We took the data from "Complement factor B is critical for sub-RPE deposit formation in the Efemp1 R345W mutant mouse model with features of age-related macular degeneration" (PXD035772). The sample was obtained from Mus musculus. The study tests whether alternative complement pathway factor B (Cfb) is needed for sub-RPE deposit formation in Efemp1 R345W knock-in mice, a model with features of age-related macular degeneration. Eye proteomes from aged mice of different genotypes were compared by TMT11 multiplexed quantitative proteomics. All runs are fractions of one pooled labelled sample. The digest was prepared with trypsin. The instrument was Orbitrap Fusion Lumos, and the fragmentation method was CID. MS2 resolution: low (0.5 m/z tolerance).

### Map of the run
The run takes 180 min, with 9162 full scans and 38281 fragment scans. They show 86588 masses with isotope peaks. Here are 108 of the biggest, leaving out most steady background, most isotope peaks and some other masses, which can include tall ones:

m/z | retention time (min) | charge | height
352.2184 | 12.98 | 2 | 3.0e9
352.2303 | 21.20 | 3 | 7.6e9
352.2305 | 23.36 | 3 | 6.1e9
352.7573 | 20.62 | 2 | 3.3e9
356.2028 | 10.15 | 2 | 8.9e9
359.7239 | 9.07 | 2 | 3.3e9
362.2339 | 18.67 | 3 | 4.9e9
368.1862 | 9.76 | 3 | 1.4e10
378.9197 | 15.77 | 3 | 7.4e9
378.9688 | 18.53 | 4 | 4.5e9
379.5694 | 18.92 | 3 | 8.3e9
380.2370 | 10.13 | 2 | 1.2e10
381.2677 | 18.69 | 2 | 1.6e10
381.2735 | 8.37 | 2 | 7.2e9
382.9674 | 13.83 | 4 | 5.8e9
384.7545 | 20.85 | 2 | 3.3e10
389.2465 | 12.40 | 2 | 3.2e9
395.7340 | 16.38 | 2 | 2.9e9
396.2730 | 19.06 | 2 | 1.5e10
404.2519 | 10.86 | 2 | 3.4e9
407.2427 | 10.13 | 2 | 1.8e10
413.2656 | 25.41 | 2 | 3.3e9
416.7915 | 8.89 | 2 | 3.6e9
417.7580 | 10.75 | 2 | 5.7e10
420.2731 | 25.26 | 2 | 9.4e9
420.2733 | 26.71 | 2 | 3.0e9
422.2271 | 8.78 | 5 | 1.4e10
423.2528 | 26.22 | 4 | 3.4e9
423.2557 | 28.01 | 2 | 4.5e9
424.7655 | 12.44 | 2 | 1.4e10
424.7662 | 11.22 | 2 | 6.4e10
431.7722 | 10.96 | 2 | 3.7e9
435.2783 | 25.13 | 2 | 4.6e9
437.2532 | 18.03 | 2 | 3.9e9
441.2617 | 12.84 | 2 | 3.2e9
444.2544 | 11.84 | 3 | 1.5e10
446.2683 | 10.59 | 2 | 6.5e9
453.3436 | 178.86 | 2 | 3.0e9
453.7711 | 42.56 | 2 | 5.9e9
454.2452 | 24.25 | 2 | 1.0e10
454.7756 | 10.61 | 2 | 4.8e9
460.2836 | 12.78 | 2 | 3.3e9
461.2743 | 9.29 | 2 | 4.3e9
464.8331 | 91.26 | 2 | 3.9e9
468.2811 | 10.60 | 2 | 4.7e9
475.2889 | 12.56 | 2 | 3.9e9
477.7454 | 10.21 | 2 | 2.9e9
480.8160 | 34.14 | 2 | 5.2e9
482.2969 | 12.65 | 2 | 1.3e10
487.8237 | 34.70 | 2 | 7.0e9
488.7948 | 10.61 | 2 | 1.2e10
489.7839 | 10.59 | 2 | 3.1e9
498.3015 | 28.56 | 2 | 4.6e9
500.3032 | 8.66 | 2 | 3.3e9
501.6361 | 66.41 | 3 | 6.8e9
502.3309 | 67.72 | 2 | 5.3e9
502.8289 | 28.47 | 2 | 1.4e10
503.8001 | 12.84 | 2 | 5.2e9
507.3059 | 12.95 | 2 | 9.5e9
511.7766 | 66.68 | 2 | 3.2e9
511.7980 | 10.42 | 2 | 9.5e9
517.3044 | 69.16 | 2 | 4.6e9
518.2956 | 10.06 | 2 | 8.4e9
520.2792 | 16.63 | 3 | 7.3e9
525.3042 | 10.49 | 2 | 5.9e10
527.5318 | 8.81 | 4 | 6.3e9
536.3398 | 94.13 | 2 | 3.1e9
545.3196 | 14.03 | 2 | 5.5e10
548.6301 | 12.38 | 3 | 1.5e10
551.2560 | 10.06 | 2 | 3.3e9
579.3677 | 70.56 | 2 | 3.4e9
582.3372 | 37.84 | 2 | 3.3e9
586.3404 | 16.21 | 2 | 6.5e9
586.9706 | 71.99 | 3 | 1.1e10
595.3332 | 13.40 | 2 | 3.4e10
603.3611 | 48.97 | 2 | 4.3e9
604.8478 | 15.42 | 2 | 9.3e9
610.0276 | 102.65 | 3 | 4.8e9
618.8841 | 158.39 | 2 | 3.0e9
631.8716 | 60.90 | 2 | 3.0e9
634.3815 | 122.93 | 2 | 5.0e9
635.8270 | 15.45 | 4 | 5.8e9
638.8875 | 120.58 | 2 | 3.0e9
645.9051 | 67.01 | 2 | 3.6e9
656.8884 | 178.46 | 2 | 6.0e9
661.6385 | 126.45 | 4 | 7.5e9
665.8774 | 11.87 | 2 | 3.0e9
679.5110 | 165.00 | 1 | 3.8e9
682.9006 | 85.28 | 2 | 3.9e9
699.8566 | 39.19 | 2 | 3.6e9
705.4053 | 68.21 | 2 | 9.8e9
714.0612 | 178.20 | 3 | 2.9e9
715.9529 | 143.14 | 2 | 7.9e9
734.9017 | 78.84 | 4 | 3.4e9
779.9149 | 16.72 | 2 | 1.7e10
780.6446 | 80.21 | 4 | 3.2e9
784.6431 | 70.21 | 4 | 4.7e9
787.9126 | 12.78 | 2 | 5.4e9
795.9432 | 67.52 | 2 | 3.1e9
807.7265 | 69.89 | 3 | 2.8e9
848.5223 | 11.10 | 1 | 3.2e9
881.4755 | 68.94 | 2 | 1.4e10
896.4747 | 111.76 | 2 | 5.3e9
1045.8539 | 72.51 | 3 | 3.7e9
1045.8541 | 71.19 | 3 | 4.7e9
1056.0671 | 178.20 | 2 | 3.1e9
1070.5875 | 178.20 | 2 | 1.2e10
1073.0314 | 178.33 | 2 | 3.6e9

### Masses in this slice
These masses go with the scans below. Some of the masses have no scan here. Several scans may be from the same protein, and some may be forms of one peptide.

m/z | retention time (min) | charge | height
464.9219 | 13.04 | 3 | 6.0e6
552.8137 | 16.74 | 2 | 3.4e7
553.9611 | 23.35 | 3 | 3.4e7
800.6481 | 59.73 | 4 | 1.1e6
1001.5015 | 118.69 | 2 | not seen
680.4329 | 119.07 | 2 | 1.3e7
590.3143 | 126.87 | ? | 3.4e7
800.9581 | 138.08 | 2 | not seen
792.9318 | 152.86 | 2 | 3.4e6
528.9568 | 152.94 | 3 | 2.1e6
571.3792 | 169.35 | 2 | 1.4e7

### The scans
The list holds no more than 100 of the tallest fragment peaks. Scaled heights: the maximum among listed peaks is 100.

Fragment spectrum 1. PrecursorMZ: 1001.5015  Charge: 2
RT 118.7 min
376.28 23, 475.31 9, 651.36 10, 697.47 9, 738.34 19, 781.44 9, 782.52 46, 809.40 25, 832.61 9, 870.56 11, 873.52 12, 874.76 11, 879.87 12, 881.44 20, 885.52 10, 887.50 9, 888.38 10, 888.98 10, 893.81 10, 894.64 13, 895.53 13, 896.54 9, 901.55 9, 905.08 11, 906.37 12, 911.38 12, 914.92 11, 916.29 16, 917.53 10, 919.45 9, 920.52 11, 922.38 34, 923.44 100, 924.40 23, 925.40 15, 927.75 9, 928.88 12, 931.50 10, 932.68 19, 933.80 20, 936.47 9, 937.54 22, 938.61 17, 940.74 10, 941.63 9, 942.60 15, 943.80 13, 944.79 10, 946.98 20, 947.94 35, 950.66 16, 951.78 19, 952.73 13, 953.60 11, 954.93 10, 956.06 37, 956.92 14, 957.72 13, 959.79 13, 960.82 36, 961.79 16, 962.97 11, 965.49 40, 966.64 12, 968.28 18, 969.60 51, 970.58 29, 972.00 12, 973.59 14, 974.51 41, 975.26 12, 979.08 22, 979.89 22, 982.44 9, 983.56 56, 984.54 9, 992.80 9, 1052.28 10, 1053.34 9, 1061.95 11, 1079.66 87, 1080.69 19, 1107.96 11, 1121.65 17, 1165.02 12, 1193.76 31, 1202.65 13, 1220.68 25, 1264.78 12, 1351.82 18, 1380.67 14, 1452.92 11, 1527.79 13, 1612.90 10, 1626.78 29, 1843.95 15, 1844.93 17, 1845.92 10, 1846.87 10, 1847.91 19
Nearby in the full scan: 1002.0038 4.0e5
Best match: [+229.1629]-C[+57.0215]C[+57.0215]TSANPTVC[+57.0215]FVK[+229.1629]
P(correct): 99%
Source protein: Vitamin D-binding protein (Gc, P21614)
Fragment matches: 376.28 y1, 475.31 y2, 651.36 b3, 738.34 b4, 781.44 a5, 782.52 y4, 809.40 b5, 881.44 y5, 906.37 b6-NH3, 923.44 b6, 924.40 b6 iso1, 992.80 precursor-H2O^2+, 1079.66 y7, 1080.69 y7 iso1, 1121.65 b8, 1193.76 y8, 1202.65 b9-H2O, 1220.68 b9, 1264.78 y9, 1351.82 y10, 1380.67 b10, 1452.92 y11, 1527.79 b11, 1612.90 y12, 1626.78 b12

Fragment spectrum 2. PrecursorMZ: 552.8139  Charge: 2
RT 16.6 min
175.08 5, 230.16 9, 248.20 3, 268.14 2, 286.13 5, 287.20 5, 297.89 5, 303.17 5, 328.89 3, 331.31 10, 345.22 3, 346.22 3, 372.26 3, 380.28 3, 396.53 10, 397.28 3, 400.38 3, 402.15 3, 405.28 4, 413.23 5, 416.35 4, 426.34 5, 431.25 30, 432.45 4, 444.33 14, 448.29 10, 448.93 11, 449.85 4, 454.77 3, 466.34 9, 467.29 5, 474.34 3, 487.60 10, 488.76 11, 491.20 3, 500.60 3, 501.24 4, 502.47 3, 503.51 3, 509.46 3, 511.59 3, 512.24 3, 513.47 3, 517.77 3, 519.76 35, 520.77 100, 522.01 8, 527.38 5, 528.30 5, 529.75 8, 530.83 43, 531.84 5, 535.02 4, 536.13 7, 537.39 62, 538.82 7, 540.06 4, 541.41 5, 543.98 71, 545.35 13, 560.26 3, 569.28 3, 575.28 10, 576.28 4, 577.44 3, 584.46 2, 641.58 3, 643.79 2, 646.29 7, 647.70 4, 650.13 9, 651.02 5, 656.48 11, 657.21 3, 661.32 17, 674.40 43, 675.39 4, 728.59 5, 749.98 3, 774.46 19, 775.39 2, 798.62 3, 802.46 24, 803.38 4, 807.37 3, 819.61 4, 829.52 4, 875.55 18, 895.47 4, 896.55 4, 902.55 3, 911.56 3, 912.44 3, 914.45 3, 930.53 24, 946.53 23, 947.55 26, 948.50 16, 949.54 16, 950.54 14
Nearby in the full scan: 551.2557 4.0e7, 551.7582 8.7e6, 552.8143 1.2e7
Best match: [+229.1629]-TITEQQR
P(correct): 85%
Alternative assignments: [+229.1629]-TLTEQQR (10%)
Source protein: Regulator of nonsense transcripts 2 (Upf2, A2AT37) (or a close relative)
Fragment matches, taking the likeliest candidate: 175.08 y1, 286.13 y2-NH3, 331.31 b1 or y5^2+, 413.23 y3-H2O, 416.35 a2, 426.34 b2-H2O, 431.25 y3, 432.45 y3 iso1, 444.33 b2, 527.38 b3-H2O, 543.98 precursor-H2O^2+, 545.35 b3, 560.26 y4, 656.48 b4-H2O, 661.32 y5, 674.40 b4, 675.39 b4 iso1, 774.46 y6, 775.39 y6 iso1, 802.46 b5, 803.38 b5 iso1, 930.53 b6

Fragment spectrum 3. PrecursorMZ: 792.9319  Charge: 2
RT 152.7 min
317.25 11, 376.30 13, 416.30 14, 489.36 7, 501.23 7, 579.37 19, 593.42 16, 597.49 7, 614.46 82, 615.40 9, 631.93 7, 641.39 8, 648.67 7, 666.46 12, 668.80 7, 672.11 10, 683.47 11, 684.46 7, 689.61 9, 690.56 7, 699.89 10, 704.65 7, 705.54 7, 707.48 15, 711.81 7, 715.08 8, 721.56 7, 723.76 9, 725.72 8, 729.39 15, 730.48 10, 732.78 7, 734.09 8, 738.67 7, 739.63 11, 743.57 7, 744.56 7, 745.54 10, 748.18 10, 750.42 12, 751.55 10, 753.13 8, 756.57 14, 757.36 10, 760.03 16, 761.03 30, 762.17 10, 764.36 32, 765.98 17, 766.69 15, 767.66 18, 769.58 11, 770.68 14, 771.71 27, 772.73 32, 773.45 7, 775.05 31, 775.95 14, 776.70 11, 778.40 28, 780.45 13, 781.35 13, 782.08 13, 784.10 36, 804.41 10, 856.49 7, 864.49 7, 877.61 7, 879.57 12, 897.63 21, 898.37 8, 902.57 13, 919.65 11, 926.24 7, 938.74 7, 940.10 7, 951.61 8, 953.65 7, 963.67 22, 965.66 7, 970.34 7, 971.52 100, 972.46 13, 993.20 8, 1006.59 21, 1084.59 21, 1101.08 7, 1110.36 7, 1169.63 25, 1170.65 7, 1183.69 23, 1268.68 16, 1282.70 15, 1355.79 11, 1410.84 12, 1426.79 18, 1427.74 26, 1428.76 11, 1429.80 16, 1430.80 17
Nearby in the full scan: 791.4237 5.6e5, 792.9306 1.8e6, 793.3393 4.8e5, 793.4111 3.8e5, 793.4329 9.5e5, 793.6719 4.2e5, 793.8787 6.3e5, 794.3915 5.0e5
Best match: [+229.1629]-SVYSW[+3.9949]DIVVQR
P(correct): 90%
Source protein: Eukaryotic translation initiation factor 3 subunit D (Eif3d, O70194)
Fragment matches: 317.25 b1, 416.30 b2, 501.23 y4, 579.37 b3, 597.49 y5-NH3, 614.46 y5, 615.40 y5 iso1, 666.46 b4, 729.39 y6, 784.10 precursor-H2O^2+, 856.49 b5, 919.65 y7, 971.52 b6, 972.46 b6 iso1, 1006.59 y8, 1084.59 b7, 1169.63 y9, 1170.65 y9 iso1, 1183.69 b8, 1268.68 y10, 1282.70 b9, 1410.84 b10

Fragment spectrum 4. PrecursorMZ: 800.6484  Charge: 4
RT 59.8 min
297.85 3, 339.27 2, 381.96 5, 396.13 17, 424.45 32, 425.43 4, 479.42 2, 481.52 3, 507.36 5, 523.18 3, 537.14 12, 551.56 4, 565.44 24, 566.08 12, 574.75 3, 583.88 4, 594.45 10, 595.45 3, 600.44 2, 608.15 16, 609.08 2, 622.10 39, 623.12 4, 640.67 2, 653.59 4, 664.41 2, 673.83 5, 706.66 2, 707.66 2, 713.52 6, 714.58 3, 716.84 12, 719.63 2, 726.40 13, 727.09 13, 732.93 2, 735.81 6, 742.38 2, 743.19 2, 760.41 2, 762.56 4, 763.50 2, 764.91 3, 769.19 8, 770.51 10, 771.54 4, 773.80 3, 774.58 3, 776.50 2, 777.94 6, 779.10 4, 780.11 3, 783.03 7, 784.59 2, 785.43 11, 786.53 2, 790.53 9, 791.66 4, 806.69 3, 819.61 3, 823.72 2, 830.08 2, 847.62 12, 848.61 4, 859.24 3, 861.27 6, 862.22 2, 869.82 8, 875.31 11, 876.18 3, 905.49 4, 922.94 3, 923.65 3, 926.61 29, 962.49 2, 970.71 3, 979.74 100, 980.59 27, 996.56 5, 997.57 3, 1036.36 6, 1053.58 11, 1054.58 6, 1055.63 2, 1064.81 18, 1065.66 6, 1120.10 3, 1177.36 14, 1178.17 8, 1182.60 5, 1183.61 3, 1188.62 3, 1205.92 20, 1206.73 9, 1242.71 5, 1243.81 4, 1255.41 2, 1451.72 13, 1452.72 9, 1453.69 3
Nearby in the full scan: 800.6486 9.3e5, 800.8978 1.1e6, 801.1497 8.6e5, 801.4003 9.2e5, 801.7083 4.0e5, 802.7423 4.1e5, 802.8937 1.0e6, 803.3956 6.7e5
Best match: [+229.1629]-GHP[+15.9949]GPVGPQGLP[+15.9949]GAAGHP[+15.9949]GVEGPEGP[+15.9949]P[+15.9949]GPTGR
P(correct): 50%
Alternative assignments: [+229.1629]-GHP[+15.9949]GPVGPQGLP[+15.9949]GAAGHP[+15.9949]GVEGPEGPP[+15.9949]GP[+15.9949]TGR (15%)
Source protein: Collagen alpha-1(VII) chain (Col7a1, Q63870), if the peptide is right
Fragment matches, taking the likeliest candidate: 396.13 b6^2+, 424.45 b2 or b7^2+, 537.14 b9^2+, 565.44 b10^2+, 594.45 b4, 595.45 b4 iso1, 600.44 y6, 622.10 b11^2+, 713.52 y7, 714.58 y7 iso1, 716.84 b21^3+, 726.40 y15^2+, 770.51 y8, 771.54 y8 iso1, 785.43 y25^3+, 790.53 b6, 791.66 b6 iso1, 806.69 b16^2+, 819.61 a7, 847.62 b7, 848.61 b7 iso1, 859.24 y18^2+, 869.82 y28^3+, 875.31 b17^2+, 926.61 b8-H2O, 979.74 y21^2+, 996.56 y10, 997.57 y10 iso1, 1053.58 y11, 1064.81 y23^2+, 1177.36 y25^2+, 1182.60 y12, 1183.61 y12 iso1, 1205.92 y26^2+, 1242.71 b11, 1243.81 b11 iso1, 1255.41 y27^2+, 1451.72 y15, 1452.72 y15 iso1

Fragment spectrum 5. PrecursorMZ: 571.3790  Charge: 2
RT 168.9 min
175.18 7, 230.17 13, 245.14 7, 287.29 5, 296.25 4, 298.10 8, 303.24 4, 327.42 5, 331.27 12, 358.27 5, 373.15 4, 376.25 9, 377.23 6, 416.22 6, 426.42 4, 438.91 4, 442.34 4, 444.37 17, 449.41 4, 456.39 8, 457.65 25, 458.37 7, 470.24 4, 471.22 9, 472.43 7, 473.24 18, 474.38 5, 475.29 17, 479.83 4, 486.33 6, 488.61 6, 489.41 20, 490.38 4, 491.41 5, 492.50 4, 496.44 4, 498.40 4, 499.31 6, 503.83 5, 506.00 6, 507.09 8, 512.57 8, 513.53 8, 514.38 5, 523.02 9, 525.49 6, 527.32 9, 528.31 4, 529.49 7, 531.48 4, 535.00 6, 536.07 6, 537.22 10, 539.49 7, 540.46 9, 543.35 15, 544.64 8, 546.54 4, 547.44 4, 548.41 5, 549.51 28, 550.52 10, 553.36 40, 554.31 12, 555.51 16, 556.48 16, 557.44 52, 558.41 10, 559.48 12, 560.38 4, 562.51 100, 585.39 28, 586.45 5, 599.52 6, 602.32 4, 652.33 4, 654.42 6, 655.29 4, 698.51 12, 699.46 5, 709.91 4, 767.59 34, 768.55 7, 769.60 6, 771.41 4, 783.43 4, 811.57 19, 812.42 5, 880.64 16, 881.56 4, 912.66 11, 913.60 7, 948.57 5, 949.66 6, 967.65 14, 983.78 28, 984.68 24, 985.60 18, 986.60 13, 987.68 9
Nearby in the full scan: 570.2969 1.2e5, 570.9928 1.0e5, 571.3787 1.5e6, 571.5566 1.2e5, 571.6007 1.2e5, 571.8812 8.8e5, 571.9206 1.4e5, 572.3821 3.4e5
Best match: [+229.1629]-TLLPLISR
P(correct): 99%
Source protein: Collagen alpha-1(VII) chain (Col7a1, Q63870)
Fragment matches: 175.18 y1, 245.14 y2-NH3, 303.24 a1, 331.27 b1, 358.27 y3-NH3, 426.42 b2-H2O, 444.37 b2, 529.49 a3, 539.49 b3-H2O, 557.44 b3, 558.41 b3 iso1, 562.51 precursor-H2O^2+, 585.39 y5, 586.45 y5 iso1, 654.42 b4, 698.51 y6, 699.46 y6 iso1, 767.59 b5, 768.55 b5 iso1, 811.57 y7, 812.42 y7 iso1, 880.64 b6, 881.56 b6 iso1, 949.66 b7-H2O, 967.65 b7

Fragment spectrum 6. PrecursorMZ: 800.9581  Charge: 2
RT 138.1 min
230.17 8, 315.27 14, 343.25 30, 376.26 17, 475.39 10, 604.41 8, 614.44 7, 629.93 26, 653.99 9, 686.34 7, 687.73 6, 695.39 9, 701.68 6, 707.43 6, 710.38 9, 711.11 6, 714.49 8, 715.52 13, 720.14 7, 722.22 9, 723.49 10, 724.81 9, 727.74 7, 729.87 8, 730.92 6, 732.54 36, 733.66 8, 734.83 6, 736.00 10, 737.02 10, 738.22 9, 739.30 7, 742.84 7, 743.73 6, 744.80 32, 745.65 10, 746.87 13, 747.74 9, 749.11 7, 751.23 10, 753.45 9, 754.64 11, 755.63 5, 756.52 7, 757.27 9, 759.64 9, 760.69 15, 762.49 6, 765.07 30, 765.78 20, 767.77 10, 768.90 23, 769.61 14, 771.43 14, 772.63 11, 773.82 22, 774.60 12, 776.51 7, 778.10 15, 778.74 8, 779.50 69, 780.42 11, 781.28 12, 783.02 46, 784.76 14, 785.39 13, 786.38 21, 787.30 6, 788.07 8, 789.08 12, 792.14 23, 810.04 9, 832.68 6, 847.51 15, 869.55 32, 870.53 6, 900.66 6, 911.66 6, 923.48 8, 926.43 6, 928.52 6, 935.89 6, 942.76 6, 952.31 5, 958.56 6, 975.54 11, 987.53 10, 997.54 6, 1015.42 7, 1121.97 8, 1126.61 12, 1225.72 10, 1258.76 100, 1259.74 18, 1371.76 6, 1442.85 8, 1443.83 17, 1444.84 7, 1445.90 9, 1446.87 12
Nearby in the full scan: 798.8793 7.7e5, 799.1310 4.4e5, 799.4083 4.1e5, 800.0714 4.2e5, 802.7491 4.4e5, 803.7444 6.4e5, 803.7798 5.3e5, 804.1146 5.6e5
Best match: [+229.1629]-LPWQDQEVK[+229.1629]
P(correct): 99%
Source protein: Regulator of nonsense transcripts 2 (Upf2, A2AT37)
Fragment matches: 315.27 a1, 343.25 b1, 376.26 y1, 475.39 y2, 604.41 y3, 629.93 y8^2+, 714.49 y4-H2O, 715.52 y4-NH3, 732.54 y4, 733.66 y4 iso1, 754.64 b4, 755.63 b4 iso1, 792.14 precursor-H2O^2+, 847.51 y5, 869.55 b5, 870.53 b5 iso1, 958.56 y6-NH3, 975.54 y6, 997.54 b6, 1126.61 b7, 1225.72 b8, 1258.76 y8, 1259.74 y8 iso1

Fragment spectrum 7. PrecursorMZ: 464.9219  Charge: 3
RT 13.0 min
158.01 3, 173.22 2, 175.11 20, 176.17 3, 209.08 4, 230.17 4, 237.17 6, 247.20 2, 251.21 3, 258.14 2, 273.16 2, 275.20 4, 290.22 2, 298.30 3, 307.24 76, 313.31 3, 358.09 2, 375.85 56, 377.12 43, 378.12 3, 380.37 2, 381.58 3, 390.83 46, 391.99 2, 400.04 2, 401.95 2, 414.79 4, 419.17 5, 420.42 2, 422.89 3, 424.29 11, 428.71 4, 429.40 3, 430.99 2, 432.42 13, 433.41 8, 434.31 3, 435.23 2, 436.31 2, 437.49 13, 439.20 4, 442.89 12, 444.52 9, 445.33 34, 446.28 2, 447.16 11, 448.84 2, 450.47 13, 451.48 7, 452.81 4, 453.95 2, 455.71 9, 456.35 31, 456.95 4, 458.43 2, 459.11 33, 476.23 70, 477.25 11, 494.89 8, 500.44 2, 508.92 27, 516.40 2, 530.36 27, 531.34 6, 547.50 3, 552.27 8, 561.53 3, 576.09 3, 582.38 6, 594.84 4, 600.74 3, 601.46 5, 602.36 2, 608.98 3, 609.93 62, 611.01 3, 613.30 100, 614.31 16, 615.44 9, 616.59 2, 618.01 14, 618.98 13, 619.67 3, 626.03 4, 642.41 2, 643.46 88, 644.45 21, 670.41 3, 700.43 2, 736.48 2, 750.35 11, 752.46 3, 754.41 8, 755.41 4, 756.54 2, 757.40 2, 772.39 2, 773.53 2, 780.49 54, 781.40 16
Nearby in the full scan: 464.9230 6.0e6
Best match: [+229.1629]-TGAALHHVSDR
P(correct): 99%
Source protein: Collagen alpha-1(VII) chain (Col7a1, Q63870)
Fragment matches: 175.11 y1, 307.24 y5^2+, 375.85 y6^2+, 377.12 y3, 378.12 y3 iso1, 390.83 b6^2+, 432.42 y7^2+, 450.47 b7-H2O^2+, 476.23 y4, 477.25 y4 iso1, 508.92 b8^2+, 530.36 b4, 531.34 b4 iso1, 552.27 b9^2+, 609.93 b10^2+, 613.30 y5, 614.31 y5 iso1, 643.46 b5, 644.45 b5 iso1, 750.35 y6, 780.49 b6, 781.40 b6 iso1

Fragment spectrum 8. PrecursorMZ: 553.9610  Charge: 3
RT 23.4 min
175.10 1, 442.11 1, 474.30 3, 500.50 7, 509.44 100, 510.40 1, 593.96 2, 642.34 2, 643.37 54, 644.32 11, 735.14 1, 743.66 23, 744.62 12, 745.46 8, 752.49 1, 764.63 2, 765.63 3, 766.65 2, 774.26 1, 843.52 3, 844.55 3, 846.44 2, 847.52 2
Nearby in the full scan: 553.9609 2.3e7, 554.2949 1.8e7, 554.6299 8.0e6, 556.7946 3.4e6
Best match: none found

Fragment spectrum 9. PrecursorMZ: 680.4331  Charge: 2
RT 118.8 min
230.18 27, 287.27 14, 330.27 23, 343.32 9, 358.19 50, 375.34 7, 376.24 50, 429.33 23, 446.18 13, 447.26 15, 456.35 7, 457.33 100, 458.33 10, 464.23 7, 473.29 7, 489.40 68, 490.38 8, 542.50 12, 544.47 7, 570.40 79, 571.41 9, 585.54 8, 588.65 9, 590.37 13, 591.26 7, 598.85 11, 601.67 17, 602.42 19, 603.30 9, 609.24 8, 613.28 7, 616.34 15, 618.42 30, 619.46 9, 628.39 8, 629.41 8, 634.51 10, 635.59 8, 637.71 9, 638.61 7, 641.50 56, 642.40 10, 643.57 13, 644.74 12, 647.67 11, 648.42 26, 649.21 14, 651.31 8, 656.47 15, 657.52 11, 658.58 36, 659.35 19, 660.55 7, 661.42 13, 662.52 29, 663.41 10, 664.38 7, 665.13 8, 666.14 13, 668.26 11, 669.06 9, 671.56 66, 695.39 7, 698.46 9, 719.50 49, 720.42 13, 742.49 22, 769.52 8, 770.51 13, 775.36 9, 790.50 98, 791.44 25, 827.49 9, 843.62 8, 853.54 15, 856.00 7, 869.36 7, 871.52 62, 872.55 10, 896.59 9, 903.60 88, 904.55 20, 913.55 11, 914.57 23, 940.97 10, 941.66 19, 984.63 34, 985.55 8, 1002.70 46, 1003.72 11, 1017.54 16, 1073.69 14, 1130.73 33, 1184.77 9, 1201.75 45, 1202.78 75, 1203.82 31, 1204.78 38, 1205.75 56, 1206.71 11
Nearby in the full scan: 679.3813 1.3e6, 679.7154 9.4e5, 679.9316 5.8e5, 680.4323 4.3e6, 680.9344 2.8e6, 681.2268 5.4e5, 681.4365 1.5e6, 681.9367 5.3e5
Best match: [+229.1629]-GAVIATELK[+229.1629]
P(correct): 99%
Source protein: Eukaryotic translation initiation factor 3 subunit D (Eif3d, O70194)
Fragment matches: 287.27 b1, 330.27 a2, 358.19 b2, 376.24 y1, 429.33 a3, 457.33 b3, 458.33 b3 iso1, 489.40 y2, 490.38 y2 iso1, 570.40 b4, 571.41 b4 iso1, 618.42 y3, 619.46 y3 iso1, 641.50 b5, 642.40 b5 iso1, 671.56 precursor-H2O^2+, 719.50 y4, 720.42 y4 iso1, 742.49 b6, 790.50 y5, 791.44 y5 iso1, 853.54 b7-H2O, 871.52 b7, 872.55 b7 iso1, 903.60 y6, 904.55 y6 iso1, 984.63 b8, 1002.70 y7, 1003.72 y7 iso1, 1073.69 y8

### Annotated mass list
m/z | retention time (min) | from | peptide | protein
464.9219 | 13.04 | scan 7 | [+229.1629]-TGAALHHVSDR | Col7a1
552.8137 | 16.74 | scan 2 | [+229.1629]-TITEQQR | Upf2 (or a close relative)
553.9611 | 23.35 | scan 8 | no label | -
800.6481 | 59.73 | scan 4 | [+229.1629]-GHP[+15.9949]GPVGPQGLP[+15.9949]GAAGHP[+15.9949]GVEGPEGP[+15.9949]P[+15.9949]GPTGR (uncertain) | Col7a1, if the peptide is right
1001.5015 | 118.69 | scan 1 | [+229.1629]-C[+57.0215]C[+57.0215]TSANPTVC[+57.0215]FVK[+229.1629] | Gc
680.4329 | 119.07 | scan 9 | [+229.1629]-GAVIATELK[+229.1629] | Eif3d
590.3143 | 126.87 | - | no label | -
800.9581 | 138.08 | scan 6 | [+229.1629]-LPWQDQEVK[+229.1629] | Upf2
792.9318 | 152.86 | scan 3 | [+229.1629]-SVYSW[+3.9949]DIVVQR | Eif3d
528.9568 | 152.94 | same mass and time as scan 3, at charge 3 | [+229.1629]-SVYSW[+3.9949]DIVVQR | Eif3d
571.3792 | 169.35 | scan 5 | [+229.1629]-TLLPLISR | Col7a1

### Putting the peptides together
- Scans 2 and 6: 2 peptides of Regulator of nonsense transcripts 2 (Upf2, A2AT37). These scans cover residues 179-185 and 796-804 of its 1269 residues. 1 of the peptides could also come from a close relative.
- Scans 3 and 9: 2 peptides of Eukaryotic translation initiation factor 3 subunit D (Eif3d, O70194). These scans cover residues 261-271 and 418-426 of its 548 residues.
- Scans 5 and 7: 2 peptides of Collagen alpha-1(VII) chain (Col7a1, Q63870). These scans cover residues 120-130 and 207-214 of its 2944 residues. Scan 4 may belong here too.